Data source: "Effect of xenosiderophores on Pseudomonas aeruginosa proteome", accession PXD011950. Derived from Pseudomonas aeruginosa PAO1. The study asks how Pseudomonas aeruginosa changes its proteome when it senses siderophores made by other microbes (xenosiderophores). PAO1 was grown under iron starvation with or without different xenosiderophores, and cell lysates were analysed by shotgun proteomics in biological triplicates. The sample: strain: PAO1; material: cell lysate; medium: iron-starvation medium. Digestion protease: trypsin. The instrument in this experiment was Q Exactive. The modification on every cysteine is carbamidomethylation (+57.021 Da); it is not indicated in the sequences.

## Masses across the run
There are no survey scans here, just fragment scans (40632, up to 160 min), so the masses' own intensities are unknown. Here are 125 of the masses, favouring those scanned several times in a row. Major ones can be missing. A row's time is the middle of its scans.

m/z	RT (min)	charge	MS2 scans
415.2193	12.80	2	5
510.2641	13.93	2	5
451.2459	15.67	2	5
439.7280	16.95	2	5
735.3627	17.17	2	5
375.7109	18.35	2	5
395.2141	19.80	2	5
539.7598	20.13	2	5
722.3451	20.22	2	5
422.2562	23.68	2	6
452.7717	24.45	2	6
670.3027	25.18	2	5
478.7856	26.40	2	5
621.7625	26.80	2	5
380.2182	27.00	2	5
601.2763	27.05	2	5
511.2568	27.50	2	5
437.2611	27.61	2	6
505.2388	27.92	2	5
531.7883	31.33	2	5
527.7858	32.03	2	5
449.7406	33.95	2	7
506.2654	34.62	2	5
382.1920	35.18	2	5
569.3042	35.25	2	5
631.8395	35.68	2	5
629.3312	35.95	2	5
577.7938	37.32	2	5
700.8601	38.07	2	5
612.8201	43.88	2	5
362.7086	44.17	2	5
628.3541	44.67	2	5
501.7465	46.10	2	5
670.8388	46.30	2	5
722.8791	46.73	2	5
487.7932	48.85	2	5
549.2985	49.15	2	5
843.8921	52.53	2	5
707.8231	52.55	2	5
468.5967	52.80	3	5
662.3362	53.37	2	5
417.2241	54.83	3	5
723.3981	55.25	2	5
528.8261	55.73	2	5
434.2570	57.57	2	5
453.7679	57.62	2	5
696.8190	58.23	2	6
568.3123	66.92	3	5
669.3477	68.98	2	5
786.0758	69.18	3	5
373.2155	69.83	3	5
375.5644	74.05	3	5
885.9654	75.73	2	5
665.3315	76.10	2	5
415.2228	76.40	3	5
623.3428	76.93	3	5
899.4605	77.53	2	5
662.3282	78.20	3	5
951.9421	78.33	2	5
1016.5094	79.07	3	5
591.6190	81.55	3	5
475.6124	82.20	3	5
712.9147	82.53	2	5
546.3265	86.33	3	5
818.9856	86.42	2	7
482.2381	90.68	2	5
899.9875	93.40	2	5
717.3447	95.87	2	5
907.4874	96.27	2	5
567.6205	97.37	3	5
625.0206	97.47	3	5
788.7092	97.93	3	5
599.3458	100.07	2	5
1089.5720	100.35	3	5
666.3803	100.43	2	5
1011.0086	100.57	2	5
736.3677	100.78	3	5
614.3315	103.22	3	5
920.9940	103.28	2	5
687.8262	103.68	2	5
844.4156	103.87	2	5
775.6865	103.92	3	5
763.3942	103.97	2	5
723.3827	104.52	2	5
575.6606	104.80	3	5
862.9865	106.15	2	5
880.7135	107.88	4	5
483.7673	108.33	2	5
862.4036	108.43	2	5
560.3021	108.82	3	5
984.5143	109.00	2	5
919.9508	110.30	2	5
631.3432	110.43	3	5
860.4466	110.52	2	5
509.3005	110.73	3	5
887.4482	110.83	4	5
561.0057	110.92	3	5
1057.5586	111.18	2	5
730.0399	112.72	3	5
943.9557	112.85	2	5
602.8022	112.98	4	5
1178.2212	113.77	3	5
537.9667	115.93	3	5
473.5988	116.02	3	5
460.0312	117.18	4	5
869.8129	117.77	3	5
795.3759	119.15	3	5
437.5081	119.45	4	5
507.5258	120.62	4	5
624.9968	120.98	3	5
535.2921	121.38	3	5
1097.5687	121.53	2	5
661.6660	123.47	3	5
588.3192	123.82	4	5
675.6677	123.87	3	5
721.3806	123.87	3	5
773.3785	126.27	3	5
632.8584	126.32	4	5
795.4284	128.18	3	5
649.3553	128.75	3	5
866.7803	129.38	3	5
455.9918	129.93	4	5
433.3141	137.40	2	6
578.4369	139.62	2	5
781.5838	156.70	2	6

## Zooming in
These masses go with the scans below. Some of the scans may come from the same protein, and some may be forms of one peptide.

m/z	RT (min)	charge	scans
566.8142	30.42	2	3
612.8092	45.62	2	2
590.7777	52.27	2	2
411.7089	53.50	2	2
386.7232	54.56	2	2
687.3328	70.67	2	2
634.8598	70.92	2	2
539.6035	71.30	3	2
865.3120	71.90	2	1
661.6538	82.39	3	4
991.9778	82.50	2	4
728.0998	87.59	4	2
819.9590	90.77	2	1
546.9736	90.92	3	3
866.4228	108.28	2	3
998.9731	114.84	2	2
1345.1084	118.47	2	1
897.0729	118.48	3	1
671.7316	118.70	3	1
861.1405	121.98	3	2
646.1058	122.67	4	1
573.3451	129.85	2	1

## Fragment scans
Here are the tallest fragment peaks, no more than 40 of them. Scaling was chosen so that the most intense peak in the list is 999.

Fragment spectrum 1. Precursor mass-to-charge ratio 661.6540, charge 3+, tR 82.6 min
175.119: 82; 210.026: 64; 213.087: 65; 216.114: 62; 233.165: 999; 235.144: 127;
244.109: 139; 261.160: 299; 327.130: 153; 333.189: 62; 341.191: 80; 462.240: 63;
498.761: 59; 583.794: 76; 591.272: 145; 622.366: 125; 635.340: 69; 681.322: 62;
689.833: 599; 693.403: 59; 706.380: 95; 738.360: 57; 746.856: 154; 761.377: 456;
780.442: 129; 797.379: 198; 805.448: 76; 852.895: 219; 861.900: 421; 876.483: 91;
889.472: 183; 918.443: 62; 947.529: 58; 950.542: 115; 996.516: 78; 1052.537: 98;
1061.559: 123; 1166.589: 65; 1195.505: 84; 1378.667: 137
Annotation: 175.119 is y1 | 213.087 is int. PD | 233.165 is a2 | 261.160 is b2 | 327.130 is int. NPD | 333.189 is y3 | 583.794 is y10^2+ | 591.272 is y5 | 681.322 is y12-NH3^2+ | 689.833 is y12^2+ | 746.856 is y13^2+ | 761.377 is y7 | 797.379 is y14^2+ | 852.895 is y15-H2O^2+ | 861.900 is y15^2+ | 889.472 is y8 | 918.443 is y16^2+ | 1052.537 is y9 | 1166.589 is y10 | 1378.667 is y12
Suggested sequence: FIETNPDNYKGIEESAR, very high, 99%

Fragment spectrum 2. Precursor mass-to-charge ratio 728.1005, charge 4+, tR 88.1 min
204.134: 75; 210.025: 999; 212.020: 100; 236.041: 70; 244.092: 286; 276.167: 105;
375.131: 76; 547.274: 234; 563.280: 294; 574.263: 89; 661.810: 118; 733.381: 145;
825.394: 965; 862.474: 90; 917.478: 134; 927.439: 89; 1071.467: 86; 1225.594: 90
Annotation: 547.274 is y9^2+ | 574.263 is b12^2+ | 661.810 is y11^2+ | 825.394 is y14^2+
Suggested sequence: LDGTSDKTGTGNLPVMNDGKPRDDYSR, low, 60%
Probable second peptide in the scan: DGAMVGQSAALGSTDSGLTADTR/3 at m/z 727.68, with 244.092 is b3 | 276.167 is y2 | 375.131 is b4 | 563.280 is y5 | 733.381 is y7

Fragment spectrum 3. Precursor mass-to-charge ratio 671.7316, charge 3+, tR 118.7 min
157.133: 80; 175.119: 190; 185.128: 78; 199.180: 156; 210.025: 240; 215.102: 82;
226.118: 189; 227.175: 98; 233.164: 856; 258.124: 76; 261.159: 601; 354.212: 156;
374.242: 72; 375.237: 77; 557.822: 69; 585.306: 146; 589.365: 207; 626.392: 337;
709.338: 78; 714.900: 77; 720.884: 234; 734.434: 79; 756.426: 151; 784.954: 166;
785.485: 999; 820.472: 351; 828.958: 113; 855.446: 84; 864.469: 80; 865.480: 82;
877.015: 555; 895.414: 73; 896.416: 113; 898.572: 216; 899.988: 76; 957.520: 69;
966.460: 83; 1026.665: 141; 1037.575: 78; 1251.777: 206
Annotation: 157.133 is int. LA-CO | 175.119 is y1 | 185.128 is int. LA | 199.180 is int. LL-CO | 226.118 is int. PQ | 227.175 is int. LL | 233.164 is a2 | 261.159 is b2 | 354.212 is int. PQK | 374.242 is b3 | 375.237 is y3 | 589.365 is y5 | 626.392 is y11^2+ | 734.434 is y13^2+ | 784.954 is y14^2+ | 785.485 is y7 | 820.472 is y15^2+ | 877.015 is y16^2+ | 898.572 is y8 | 1026.665 is y9 | 1251.777 is y11
Suggested sequence: FLLATTDPQKLPVTILSR, very high, 99%

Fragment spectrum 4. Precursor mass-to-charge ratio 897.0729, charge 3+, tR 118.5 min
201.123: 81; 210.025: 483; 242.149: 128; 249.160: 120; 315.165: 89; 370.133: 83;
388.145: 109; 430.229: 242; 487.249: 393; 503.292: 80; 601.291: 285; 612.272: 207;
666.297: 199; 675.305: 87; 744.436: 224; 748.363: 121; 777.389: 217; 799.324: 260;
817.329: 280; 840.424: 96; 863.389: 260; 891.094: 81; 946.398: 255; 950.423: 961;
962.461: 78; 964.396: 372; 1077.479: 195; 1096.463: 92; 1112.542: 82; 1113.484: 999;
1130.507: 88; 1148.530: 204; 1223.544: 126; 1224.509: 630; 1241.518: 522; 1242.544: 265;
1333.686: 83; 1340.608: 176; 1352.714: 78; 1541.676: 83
Annotation: 201.123 is int. SI | 315.165 is y3-H2O | 370.133 is b5-H2O | 388.145 is b5 | 430.229 is y4 | 487.249 is y5 | 601.291 is y6 | 612.272 is y11-H2O^2+ | 748.363 is y7 | 799.324 is b10-H2O | 817.329 is b10 | 863.389 is y8 | 946.398 is b11-H2O | 950.423 is y9 | 964.396 is b11 | 1077.479 is b12 | 1096.463 is y10-NH3 | 1113.484 is y10 | 1130.507 is b13-H2O | 1148.530 is b13 | 1223.544 is y11-H2O | 1224.509 is y11-NH3 | 1340.608 is y12 | 1541.676 is y14
Suggested sequence: N(+0.98)GSGAGGDSIFLANSVQYSDFNGPGEK, high, 95%

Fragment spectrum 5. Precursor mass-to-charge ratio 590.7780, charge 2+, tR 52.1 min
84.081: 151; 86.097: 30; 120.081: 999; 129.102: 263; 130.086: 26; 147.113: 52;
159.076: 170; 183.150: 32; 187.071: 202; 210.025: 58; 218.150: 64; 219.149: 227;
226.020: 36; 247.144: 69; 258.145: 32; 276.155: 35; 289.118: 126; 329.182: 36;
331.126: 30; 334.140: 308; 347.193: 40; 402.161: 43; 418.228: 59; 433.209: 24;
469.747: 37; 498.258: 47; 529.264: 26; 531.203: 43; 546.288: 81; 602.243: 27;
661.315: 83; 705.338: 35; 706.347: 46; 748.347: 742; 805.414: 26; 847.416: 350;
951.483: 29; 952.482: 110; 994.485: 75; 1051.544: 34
Annotation: 84.081 is imm K-NH3 | 120.081 is imm F | 129.102 is y1-H2O | 130.086 is y1-NH3 | 147.113 is y1 | 159.076 is a2 | 187.071 is b2 | 218.150 is y2 | 219.149 is int. FV-CO | 247.144 is int. FV | 329.182 is y3-H2O | 331.126 is int. SDQ | 334.140 is b3 | 347.193 is y3 | 402.161 is int. SDQA | 418.228 is y4 | 433.209 is b4 | 529.264 is y5-NH3 | 546.288 is y5 | 661.315 is y6 | 748.347 is y7 | 847.416 is y8 | 994.485 is y9
Suggested sequence: DAFVSDQAEAK, very high, 99%

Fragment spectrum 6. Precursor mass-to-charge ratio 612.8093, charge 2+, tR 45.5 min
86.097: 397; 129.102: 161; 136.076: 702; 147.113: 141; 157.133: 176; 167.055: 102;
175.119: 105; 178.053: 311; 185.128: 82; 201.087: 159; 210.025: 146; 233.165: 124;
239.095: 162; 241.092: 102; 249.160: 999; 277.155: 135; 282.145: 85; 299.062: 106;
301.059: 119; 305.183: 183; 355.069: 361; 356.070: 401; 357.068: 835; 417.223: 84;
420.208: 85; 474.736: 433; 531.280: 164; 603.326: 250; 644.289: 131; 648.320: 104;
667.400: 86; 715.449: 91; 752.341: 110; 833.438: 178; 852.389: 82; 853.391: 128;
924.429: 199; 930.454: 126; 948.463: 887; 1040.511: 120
Annotation: 86.097 is imm L/I | 129.102 is y1-H2O | 136.076 is imm Y | 147.113 is y1 | 249.160 is a2 | 277.155 is b2 | 305.183 is y3 | 417.223 is y8^2+ | 420.208 is y4 | 474.736 is y9^2+ | 531.280 is y10^2+ | 648.320 is y6 | 833.438 is y8 | 930.454 is y9-H2O | 948.463 is y9
Suggested sequence: YIN(+0.98)GKDIDGTK, very high, 99%

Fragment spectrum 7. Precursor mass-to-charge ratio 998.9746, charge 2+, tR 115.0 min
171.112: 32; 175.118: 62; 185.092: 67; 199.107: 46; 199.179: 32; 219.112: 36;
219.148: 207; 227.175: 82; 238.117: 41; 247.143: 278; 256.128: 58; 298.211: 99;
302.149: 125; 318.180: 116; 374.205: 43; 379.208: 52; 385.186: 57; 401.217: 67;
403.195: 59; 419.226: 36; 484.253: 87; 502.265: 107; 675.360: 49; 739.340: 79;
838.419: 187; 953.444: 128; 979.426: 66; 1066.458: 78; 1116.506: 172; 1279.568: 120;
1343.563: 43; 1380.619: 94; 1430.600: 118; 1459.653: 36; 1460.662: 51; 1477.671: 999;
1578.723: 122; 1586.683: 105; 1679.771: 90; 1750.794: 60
Annotation: 171.112 is int. TP-CO | 175.118 is y1 | 199.107 is int. TP | 219.112 is int. FA | 219.148 is a2 | 247.143 is b2 | 318.180 is b3 | 401.217 is b4-H2O | 419.226 is b4 | 502.265 is b5-H2O | 675.360 is y5 | 739.340 is y11^2+ | 838.419 is y6 | 953.444 is y7 | 1116.506 is y8 | 1279.568 is y9 | 1380.619 is y10 | 1459.653 is y11-H2O | 1460.662 is y11-H2O 13C | 1477.671 is y11 | 1578.723 is y12 | 1679.771 is y13 | 1750.794 is y14
Suggested sequence: VFATTPTYYDYNWTVR, very high, 99%

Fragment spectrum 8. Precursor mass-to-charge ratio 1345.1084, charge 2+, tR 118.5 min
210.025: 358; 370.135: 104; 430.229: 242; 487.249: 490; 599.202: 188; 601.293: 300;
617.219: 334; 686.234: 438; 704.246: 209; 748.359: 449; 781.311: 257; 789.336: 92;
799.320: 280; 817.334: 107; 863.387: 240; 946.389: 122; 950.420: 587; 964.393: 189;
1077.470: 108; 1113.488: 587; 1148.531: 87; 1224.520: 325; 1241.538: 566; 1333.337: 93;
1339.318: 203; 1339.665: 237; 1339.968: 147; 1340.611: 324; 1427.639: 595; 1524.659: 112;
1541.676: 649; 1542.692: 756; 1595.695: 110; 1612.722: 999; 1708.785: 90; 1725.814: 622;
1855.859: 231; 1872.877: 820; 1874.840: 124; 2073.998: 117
Same neutral mass as scan 4, at another charge and at about the same time. Shared peaks include that scan's y5, y6, y7, y8, y9, y10, y12 and y14.
Annotation: 370.135 is b5-H2O | 430.229 is y4 | 487.249 is y5 | 599.202 is b8-H2O | 601.293 is y6 | 617.219 is b8 | 686.234 is b9-H2O | 704.246 is b9 | 748.359 is y7 | 789.336 is a10 | 799.320 is b10-H2O | 817.334 is b10 | 863.387 is y8 | 946.389 is b11-H2O | 950.420 is y9 | 964.393 is b11 | 1077.470 is b12 | 1113.488 is y10 | 1148.531 is b13 | 1224.520 is y11-NH3 | 1241.538 is y11 | 1340.611 is y12 | 1427.639 is y13 | 1524.659 is y14-NH3 | 1541.676 is y14 | 1542.692 is y14 13C | 1595.695 is y15-NH3 | 1612.722 is y15 | 1708.785 is y16-NH3 | 1725.814 is y16 | 1855.859 is y17-NH3 | 1872.877 is y17
Suggested sequence: N(+0.98)GSGAGGDSIFLANSVQYSDFNGPGEK, very high, 98%

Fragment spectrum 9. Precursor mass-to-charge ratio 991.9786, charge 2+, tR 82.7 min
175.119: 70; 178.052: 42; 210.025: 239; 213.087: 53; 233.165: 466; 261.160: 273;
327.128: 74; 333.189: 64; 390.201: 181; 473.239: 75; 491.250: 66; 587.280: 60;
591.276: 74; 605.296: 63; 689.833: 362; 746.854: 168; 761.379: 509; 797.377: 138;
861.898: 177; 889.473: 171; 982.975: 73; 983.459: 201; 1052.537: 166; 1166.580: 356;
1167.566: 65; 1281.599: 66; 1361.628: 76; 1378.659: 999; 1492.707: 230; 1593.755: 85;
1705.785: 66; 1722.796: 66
The same neutral mass as scan 1, in a different charge state and at about the same time. Shared peaks include scan 1's y8, y9, y10, y12, y12^2+, y13^2+, y14^2+ and y15^2+.
Annotation: 175.119 is y1 | 213.087 is int. PD | 233.165 is a2 | 261.160 is b2 | 327.128 is int. NPD | 333.189 is y3 | 390.201 is b3 | 473.239 is b4-H2O | 491.250 is b4 | 587.280 is b5-H2O | 591.276 is y5 | 605.296 is b5 | 689.833 is y12^2+ | 746.854 is y13^2+ | 761.379 is y7 | 797.377 is y14^2+ | 861.898 is y15^2+ | 889.473 is y8 | 982.975 is parent-H2O^2+ | 983.459 is parent-NH3^2+ | 1052.537 is y9 | 1166.580 is y10 | 1281.599 is y11 | 1361.628 is y12-NH3 | 1378.659 is y12 | 1492.707 is y13 | 1593.755 is y14 | 1722.796 is y15
Suggested sequence: FIETNPDNYKGIEESAR, very high, 99%

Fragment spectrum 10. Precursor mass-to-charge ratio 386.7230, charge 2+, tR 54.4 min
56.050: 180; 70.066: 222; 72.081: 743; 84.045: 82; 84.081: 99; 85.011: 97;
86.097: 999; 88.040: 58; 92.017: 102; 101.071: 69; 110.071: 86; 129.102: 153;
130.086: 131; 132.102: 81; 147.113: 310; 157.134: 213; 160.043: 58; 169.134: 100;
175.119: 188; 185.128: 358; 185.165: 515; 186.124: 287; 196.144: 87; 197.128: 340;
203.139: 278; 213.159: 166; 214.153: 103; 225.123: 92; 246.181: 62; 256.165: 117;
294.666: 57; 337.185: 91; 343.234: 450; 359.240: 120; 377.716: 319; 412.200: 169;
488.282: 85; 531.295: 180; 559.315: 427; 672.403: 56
Annotation: 70.066 is imm P | 72.081 is imm V | 84.045 is imm Q-NH3 | 84.081 is imm K-NH3 | 86.097 is imm L/I | 101.071 is a1 | 129.102 is y1-H2O | 130.086 is y1-NH3 | 147.113 is y1 | 169.134 is int. PV-CO | 197.128 is int. PV | 214.153 is a2 | 225.123 is b2-NH3 | 246.181 is y2 | 343.234 is y3 | 377.716 is parent-H2O^2+ | 412.200 is b4-H2O | 531.295 is y5
Suggested sequence: QLGMPVK, moderate, 70%

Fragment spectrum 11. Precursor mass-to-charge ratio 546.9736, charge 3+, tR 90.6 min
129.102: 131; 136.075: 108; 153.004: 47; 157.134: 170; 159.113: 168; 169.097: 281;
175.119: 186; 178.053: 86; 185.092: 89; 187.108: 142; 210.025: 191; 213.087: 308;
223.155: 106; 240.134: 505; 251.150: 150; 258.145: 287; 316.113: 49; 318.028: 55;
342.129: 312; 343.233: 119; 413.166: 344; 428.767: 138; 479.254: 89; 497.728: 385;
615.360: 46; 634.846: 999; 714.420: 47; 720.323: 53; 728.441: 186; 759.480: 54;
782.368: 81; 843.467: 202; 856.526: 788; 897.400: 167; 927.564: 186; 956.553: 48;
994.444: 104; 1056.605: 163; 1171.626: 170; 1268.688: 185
Annotation: 129.102 is y1-H2O | 159.113 is a2 | 169.097 is b2-H2O | 185.092 is int. PD-CO | 187.108 is b2 | 213.087 is int. PD | 240.134 is b3-H2O | 258.145 is b3 | 316.113 is int. DEA | 342.129 is int. PDE | 413.166 is int. PDEA | 428.767 is y7^2+ | 634.846 is y11^2+ | 759.480 is y6 | 856.526 is y7 | 927.564 is y8 | 1056.605 is y9 | 1171.626 is y10 | 1268.688 is y11
Suggested sequence: VSAIPDEAPTELLRK, very high, 99%

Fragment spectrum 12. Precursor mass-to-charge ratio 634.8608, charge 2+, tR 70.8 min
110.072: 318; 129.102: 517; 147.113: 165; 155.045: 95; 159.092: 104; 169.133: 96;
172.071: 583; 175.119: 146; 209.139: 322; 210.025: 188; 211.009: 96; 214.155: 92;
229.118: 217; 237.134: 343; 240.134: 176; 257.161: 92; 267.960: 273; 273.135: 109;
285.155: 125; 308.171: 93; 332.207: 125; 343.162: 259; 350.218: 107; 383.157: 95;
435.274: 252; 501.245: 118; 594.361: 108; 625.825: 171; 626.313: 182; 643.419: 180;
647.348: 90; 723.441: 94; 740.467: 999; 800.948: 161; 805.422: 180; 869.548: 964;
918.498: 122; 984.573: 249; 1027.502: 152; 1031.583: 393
Annotation: 129.102 is y1-H2O | 147.113 is y1 | 155.045 is b2-NH3 | 172.071 is b2 | 257.161 is a3 | 285.155 is b3 | 343.162 is int. NLD | 383.157 is b4-NH3 | 435.274 is y8^2+ | 869.548 is y8 | 984.573 is y9
Suggested sequence: GNLDPALAEKIK, moderate, 75%

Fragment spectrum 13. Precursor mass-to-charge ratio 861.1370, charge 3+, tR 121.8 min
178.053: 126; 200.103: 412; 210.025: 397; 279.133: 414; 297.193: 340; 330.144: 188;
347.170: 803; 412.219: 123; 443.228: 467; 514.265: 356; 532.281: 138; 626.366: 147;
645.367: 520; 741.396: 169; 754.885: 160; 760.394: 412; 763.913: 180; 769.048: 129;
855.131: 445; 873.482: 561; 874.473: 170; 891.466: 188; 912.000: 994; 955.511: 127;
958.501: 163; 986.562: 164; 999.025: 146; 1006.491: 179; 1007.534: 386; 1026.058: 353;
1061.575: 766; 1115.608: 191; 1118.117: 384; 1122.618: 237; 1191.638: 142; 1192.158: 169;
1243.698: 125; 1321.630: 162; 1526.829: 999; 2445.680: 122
Annotation: 200.103 is b2 | 297.193 is int. PAK | 330.144 is b3-NH3 | 347.170 is b3 | 412.219 is int. DPAK | 443.228 is b4-NH3 | 514.265 is b5-NH3 | 532.281 is y5 | 626.366 is b6-H2O | 645.367 is y6 | 741.396 is b7-H2O | 760.394 is y7 | 763.913 is y14^2+ | 855.131 is parent-H2O^3+ | 873.482 is y8 | 912.000 is y17^2+ | 986.562 is y9 | 1026.058 is y19^2+ | 1061.575 is y20^2+ | 1115.608 is y10 | 1118.117 is y21^2+ | 1243.698 is y11 | 1526.829 is y14
Suggested sequence: QAFLALDPAKPADKEILDLQAASR, very high, 99%

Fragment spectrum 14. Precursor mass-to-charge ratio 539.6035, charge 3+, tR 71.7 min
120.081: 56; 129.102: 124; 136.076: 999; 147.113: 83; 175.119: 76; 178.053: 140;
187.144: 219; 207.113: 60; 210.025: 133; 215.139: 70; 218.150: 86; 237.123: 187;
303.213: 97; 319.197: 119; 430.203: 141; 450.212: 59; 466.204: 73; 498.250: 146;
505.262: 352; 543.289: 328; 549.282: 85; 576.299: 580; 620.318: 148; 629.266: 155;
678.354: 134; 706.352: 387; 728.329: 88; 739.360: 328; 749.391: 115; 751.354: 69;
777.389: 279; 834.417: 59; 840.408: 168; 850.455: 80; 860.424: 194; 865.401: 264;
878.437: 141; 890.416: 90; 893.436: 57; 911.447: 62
Annotation: 129.102 is y1-H2O | 136.076 is imm Y | 147.113 is y1 | 218.150 is y2 | 319.197 is y3 | 430.203 is b4 | 505.262 is y5 | 543.289 is b5 | 576.299 is y6 | 678.354 is a6 | 706.352 is b6 | 739.360 is y7 | 749.391 is a7 | 777.389 is b7 | 840.408 is y8 | 860.424 is b8-H2O | 878.437 is b8 | 893.436 is y9-H2O | 911.447 is y9
Suggested sequence: SRGELYATYAGETAK, very high, 99%
Probable second peptide in the scan: TLNMAVSGMR/2 at m/z 540.27, with 175.119 is y1 | 215.139 is b2 | 450.212 is y4 | 549.282 is y5 | 620.318 is y6 | 751.354 is y7 | 865.401 is y8

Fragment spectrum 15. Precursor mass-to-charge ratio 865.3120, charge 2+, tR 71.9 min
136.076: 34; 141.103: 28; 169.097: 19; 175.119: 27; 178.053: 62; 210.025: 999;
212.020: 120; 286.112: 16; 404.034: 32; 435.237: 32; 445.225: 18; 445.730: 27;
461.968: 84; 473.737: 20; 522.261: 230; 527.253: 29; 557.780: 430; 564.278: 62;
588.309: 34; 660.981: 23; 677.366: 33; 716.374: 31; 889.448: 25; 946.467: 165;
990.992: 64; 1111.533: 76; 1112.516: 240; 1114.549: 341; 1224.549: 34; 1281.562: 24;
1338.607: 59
Annotation: none made
Suggested sequence: no reliable match

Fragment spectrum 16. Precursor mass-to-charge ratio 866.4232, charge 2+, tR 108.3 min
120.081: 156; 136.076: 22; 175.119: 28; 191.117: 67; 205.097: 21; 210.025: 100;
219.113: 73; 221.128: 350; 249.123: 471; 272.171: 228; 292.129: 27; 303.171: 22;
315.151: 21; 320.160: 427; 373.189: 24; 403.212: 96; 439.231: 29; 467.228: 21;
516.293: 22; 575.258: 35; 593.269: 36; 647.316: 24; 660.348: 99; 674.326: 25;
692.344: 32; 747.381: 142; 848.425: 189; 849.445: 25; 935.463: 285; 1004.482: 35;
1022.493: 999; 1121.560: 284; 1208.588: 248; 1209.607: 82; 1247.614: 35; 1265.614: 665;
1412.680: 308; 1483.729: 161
Annotation: 120.081 is imm F | 175.119 is y1 | 191.117 is int. FA-CO | 205.097 is int. FG | 219.113 is int. FA | 221.128 is a2 | 249.123 is b2 | 272.171 is y2 | 292.129 is int. FGS | 320.160 is b3 | 403.212 is y3 | 439.231 is a4 | 467.228 is b4 | 516.293 is y4 | 593.269 is b6-H2O | 660.348 is y6 | 692.344 is b7-H2O | 747.381 is y7 | 848.425 is y8 | 935.463 is y9 | 1004.482 is y10-H2O | 1022.493 is y10 | 1121.560 is y11 | 1208.588 is y12 | 1247.614 is y13-H2O | 1265.614 is y13 | 1412.680 is y14 | 1483.729 is y15
Suggested sequence: TFAFGSVSSTSGSLMPR, very high, 99%

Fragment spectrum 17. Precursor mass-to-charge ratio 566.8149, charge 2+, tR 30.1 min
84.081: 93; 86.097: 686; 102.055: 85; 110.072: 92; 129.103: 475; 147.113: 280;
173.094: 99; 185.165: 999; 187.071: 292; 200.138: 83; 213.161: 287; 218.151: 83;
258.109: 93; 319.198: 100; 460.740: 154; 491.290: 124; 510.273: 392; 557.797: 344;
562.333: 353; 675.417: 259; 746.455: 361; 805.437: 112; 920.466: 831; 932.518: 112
Annotation: 84.081 is imm K-NH3 | 86.097 is imm L/I | 129.103 is y1-H2O | 147.113 is y1 | 173.094 is int. TA | 185.165 is a2 | 200.138 is y2-H2O | 213.161 is b2 | 218.151 is y2 | 319.198 is y3 | 460.740 is y9^2+ | 510.273 is y10^2+ | 805.437 is y8 | 920.466 is y9
Suggested sequence: LVDSGKVDTAK, very high, 99%
Probable second peptide in the scan: EAGEALATSKR/2 at m/z 566.80, with 258.109 is b3 | 562.333 is y5 | 675.417 is y6 | 746.455 is y7 | 932.518 is y9

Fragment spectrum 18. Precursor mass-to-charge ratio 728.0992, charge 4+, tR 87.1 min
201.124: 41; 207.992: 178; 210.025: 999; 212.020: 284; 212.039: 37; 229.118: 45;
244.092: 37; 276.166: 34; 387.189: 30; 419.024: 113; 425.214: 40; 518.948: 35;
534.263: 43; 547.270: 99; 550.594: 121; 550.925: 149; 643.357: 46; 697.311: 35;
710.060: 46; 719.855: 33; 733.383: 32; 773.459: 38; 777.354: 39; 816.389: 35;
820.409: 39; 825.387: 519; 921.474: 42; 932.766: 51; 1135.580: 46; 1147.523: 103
Annotation: 201.124 is a2 | 229.118 is b2 | 387.189 is b4 | 425.214 is y3 | 547.270 is y9^2+ | 550.594 is y14^3+ | 550.925 is y14^3+ 13C | 719.855 is b15-H2O^2+ | 816.389 is y14-H2O^2+ | 825.387 is y14^2+ | 932.766 is y26^3+ | 1147.523 is b12
Suggested sequence: LDGTSDKTGTGNLPVMNDGKPRDDYSR, high, 90%

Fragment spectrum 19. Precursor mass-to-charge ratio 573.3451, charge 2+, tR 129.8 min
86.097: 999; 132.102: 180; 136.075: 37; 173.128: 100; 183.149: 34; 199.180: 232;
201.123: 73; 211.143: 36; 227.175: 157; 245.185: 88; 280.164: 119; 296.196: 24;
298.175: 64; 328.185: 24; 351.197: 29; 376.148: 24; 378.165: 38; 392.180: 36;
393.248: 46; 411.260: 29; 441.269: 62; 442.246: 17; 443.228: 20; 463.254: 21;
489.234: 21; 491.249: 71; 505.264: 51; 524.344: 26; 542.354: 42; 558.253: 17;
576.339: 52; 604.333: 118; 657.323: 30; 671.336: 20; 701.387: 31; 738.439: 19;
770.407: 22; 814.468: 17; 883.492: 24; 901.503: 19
Annotation: 86.097 is imm L/I | 132.102 is y1 | 136.075 is imm Y | 173.128 is int. LS-CO | 183.149 is int. PL-CO | 199.180 is a2 | 201.123 is int. LS | 211.143 is int. PL | 227.175 is b2 | 245.185 is y2 | 280.164 is int. PLS-H2O | 298.175 is int. PLS | 328.185 is int. IVD | 376.148 is int. DYP | 378.165 is int. VDY | 411.260 is int. PLSI | 441.269 is b4 | 489.234 is int. DYPL | 491.249 is int. IVDY | 524.344 is y5-H2O | 542.354 is y5 | 576.339 is a5 | 604.333 is b5 | 701.387 is b6 | 814.468 is b7 | 883.492 is b8-H2O | 901.503 is b8
Suggested sequence: LIVDYPLSIL, very high, 99%

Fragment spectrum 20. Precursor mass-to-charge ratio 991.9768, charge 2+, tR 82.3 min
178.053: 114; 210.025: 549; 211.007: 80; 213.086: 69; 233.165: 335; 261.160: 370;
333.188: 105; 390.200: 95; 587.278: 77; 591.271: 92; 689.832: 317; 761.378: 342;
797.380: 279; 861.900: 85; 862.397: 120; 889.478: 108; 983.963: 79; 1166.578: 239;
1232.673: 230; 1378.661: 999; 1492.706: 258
The same neutral mass as scan 1, in a different charge state and at about the same time. The peaks in common include that scan's y5, y7, y8, y10, y12, y12^2+, y14^2+ and y15^2+.
Annotation: 213.086 is int. PD | 233.165 is a2 | 261.160 is b2 | 333.188 is y3 | 390.200 is b3 | 587.278 is b5-H2O | 591.271 is y5 | 689.832 is y12^2+ | 761.378 is y7 | 797.380 is y14^2+ | 861.900 is y15^2+ | 862.397 is y15^2+ 13C | 889.478 is y8 | 1166.578 is y10 | 1378.661 is y12 | 1492.706 is y13
Suggested sequence: FIETNPDNYKGIEESAR, very high, 99%

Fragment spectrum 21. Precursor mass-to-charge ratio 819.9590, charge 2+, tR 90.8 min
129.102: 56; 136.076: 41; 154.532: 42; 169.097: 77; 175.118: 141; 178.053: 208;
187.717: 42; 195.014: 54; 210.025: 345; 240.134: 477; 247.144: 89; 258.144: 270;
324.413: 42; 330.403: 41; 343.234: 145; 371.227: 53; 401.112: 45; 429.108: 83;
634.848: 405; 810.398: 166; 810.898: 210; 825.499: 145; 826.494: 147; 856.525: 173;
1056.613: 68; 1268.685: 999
The same neutral mass as scan 11, at another charge and at about the same time. Recurring here: that scan's b3, y7, y9, y11 and y11^2+.
Annotation: 129.102 is y1-H2O | 169.097 is b2-H2O | 240.134 is b3-H2O | 258.144 is b3 | 343.234 is a4 | 371.227 is b4 | 634.848 is y11^2+ | 856.525 is y7 | 1056.613 is y9 | 1268.685 is y11
Suggested sequence: VSAIPDEAPTELLRK, high, 90%

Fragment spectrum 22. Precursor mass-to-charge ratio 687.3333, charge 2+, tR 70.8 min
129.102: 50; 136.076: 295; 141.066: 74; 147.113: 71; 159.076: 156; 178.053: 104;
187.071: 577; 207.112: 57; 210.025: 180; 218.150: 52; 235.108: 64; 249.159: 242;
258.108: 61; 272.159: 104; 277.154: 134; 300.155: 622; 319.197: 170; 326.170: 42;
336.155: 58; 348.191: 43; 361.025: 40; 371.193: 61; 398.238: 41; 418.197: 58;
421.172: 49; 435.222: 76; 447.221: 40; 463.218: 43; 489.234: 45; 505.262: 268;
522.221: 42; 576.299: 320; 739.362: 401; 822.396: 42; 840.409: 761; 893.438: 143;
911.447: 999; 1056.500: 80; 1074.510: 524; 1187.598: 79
Against scan 14, this peptide measures about 243.14 Da lighter. Recurring here: scan 14's y1, y2, y3, y5, y6, y7, y8 and y9. Moved by the same mass: scan 14's b4 to 187.071 (b2 here), b5 to 300.155 (b3 here), b6 to 463.218 (b4 here).
Annotation: 129.102 is y1-H2O | 136.076 is imm Y | 147.113 is y1 | 159.076 is a2 | 187.071 is b2 | 207.112 is int. YA-CO | 218.150 is y2 | 235.108 is int. YA | 249.159 is int. LY-CO | 258.108 is int. AGE | 272.159 is a3 | 277.154 is int. LY | 300.155 is b3 | 319.197 is y3 | 336.155 is int. YAT | 348.191 is int. LYA | 421.172 is int. YAGE | 435.222 is a4 | 447.221 is y9-H2O^2+ | 463.218 is b4 | 505.262 is y5 | 576.299 is y6 | 739.362 is y7 | 822.396 is y8-H2O | 840.409 is y8 | 893.438 is y9-H2O | 911.447 is y9 | 1056.500 is y10-H2O | 1074.510 is y10 | 1187.598 is y11
Suggested sequence: GELYATYAGETAK, very high, 99%

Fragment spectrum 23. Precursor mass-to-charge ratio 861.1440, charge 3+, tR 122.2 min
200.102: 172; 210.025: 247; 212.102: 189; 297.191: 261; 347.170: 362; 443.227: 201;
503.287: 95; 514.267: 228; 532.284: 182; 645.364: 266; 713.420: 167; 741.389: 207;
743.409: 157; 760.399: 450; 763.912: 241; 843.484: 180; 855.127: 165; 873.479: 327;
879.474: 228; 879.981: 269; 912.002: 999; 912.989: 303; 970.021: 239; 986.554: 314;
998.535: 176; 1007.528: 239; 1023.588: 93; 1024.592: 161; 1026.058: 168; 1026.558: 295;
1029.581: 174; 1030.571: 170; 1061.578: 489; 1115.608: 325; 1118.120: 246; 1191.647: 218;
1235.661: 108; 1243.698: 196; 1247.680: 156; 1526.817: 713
Same precursor as scan 13 and at about the same time. Shared peaks include that scan's y10, y11, y14, y14^2+, y17^2+, y19^2+, y20^2+ and y21^2+.
Annotation: 200.102 is b2 | 297.191 is int. PAK | 347.170 is b3 | 443.227 is b4-NH3 | 514.267 is b5-NH3 | 532.284 is y5 | 645.364 is y6 | 741.389 is b7-H2O | 760.399 is y7 | 763.912 is y14^2+ | 855.127 is parent-H2O^3+ | 873.479 is y8 | 912.002 is y17^2+ | 986.554 is y9 | 1026.058 is y19^2+ | 1026.558 is y19^2+ 13C | 1061.578 is y20^2+ | 1115.608 is y10 | 1118.120 is y21^2+ | 1191.647 is y22^2+ | 1243.698 is y11 | 1526.817 is y14
Suggested sequence: QAFLALDPAKPADKEILDLQAASR, high, 90%

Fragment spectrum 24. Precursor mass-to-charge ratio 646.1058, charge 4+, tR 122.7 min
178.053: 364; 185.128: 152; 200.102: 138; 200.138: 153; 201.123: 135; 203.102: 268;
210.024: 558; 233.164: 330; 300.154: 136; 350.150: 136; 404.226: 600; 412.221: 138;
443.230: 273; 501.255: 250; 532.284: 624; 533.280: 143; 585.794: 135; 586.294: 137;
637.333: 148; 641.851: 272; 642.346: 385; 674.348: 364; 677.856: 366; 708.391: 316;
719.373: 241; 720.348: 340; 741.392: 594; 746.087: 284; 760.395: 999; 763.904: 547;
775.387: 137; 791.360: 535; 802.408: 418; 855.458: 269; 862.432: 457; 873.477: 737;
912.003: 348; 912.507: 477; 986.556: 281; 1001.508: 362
Same neutral mass as scan 13, at another charge. Recurring here: scan 13's b2, y5, y7, y8, y9, y14^2+ and y17^2+.
Annotation: 185.128 is int. LA | 200.102 is b2 | 200.138 is int. AK | 300.154 is int. ALD | 404.226 is y4 | 412.221 is int. DPAK | 443.230 is b4-NH3 | 532.284 is y5 | 641.851 is parent-NH3^4+ | 741.392 is b7-H2O | 760.395 is y7 | 763.904 is y14^2+ | 855.458 is y8-H2O | 873.477 is y8 | 912.003 is y17^2+ | 912.507 is y17^2+ 13C | 986.556 is y9
Suggested sequence: QAFLALDPAKPADKEILDLQAASR, high, 90%

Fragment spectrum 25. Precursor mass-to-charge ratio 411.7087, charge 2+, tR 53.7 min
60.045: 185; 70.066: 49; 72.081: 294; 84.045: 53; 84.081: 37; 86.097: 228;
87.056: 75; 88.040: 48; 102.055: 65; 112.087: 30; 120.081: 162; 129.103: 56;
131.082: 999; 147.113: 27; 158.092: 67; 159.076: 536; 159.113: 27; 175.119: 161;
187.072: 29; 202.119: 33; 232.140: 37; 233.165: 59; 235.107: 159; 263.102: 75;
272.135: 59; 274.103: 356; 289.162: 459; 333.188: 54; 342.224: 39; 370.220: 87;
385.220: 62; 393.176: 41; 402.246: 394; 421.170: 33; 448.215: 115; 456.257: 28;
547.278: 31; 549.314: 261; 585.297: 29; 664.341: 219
Annotation: 60.045 is a1 | 86.097 is imm L/I | 88.040 is imm D | 112.087 is imm R-NH3 | 120.081 is imm F | 131.082 is a2 | 158.092 is y1-NH3 | 159.076 is b2 | 175.119 is y1 | 187.072 is int. AD | 232.140 is y2 | 235.107 is int. DF-CO | 263.102 is int. DF | 272.135 is y3-NH3 | 274.103 is b3 | 289.162 is y3 | 385.220 is y4-NH3 | 393.176 is a4 | 402.246 is y4 | 421.170 is b4 | 549.314 is y5 | 664.341 is y6
Suggested sequence: SADFIGGR, very high, 99%

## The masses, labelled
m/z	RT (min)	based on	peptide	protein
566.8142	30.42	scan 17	LVDSGKVDTAK	Solute-binding protein family 3/N-terminal domain-containing protein (Q9HYT1)
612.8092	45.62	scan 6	YIN(+0.98)GKDIDGTK	oprD
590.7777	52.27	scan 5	DAFVSDQAEAK	oprD
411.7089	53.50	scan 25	SADFIGGR	oprD
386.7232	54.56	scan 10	QLGMPVK (uncertain)	Solute-binding protein family 3/N-terminal domain-containing protein (Q9HYT1), if the peptide is right
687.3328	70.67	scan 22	GELYATYAGETAK	oprD
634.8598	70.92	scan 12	GNLDPALAEKIK (uncertain)	Solute-binding protein family 3/N-terminal domain-containing protein (Q9HYT1), if the peptide is right
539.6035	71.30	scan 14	SRGELYATYAGETAK	oprD
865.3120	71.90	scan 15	unlabelled	-
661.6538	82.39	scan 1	FIETNPDNYKGIEESAR	Solute-binding protein family 3/N-terminal domain-containing protein (Q9HYT1)
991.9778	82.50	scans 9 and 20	FIETNPDNYKGIEESAR	Solute-binding protein family 3/N-terminal domain-containing protein (Q9HYT1)
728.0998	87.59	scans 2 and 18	LDGTSDKTGTGNLPVMNDGKPRDDYSR	oprD
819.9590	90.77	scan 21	VSAIPDEAPTELLRK	Solute-binding protein family 3/N-terminal domain-containing protein (Q9HYT1)
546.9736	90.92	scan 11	VSAIPDEAPTELLRK	Solute-binding protein family 3/N-terminal domain-containing protein (Q9HYT1)
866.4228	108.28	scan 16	TFAFGSVSSTSGSLMPR	Solute-binding protein family 3/N-terminal domain-containing protein (Q9HYT1)
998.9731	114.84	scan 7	VFATTPTYYDYNWTVR	Solute-binding protein family 3/N-terminal domain-containing protein (Q9HYT1)
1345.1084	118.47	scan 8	N(+0.98)GSGAGGDSIFLANSVQYSDFNGPGEK	oprD
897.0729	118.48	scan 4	N(+0.98)GSGAGGDSIFLANSVQYSDFNGPGEK	oprD
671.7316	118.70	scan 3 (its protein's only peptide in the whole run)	FLLATTDPQKLPVTILSR	dnaX (rests on one peptide)
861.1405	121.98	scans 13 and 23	QAFLALDPAKPADKEILDLQAASR	Solute-binding protein family 3/N-terminal domain-containing protein (Q9HYT1)
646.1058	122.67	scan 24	QAFLALDPAKPADKEILDLQAASR	Solute-binding protein family 3/N-terminal domain-containing protein (Q9HYT1)
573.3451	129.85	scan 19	LIVDYPLSIL	oprD

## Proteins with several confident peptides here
- Scans 1, 7, 9, 11, 13, 16, 17, 20, 21, 23 and 24: 6 peptides of Solute-binding protein family 3/N-terminal domain-containing protein (PA3313, Q9HYT1). These scans cover residues 81-95, 184-200, 248-258, 261-276 and 289-329 of its 335 residues. Scans 10 and 12 may belong here too.
- Scans 4, 5, 6, 8, 14, 18, 19, 22 and 25: 8 peptides of Porin D (oprD, P32722). These scans cover residues 24-34, 96-122, 191-213, 311-337, 361-371 and 434-443 of its 443 residues. Scan 2 may belong here too.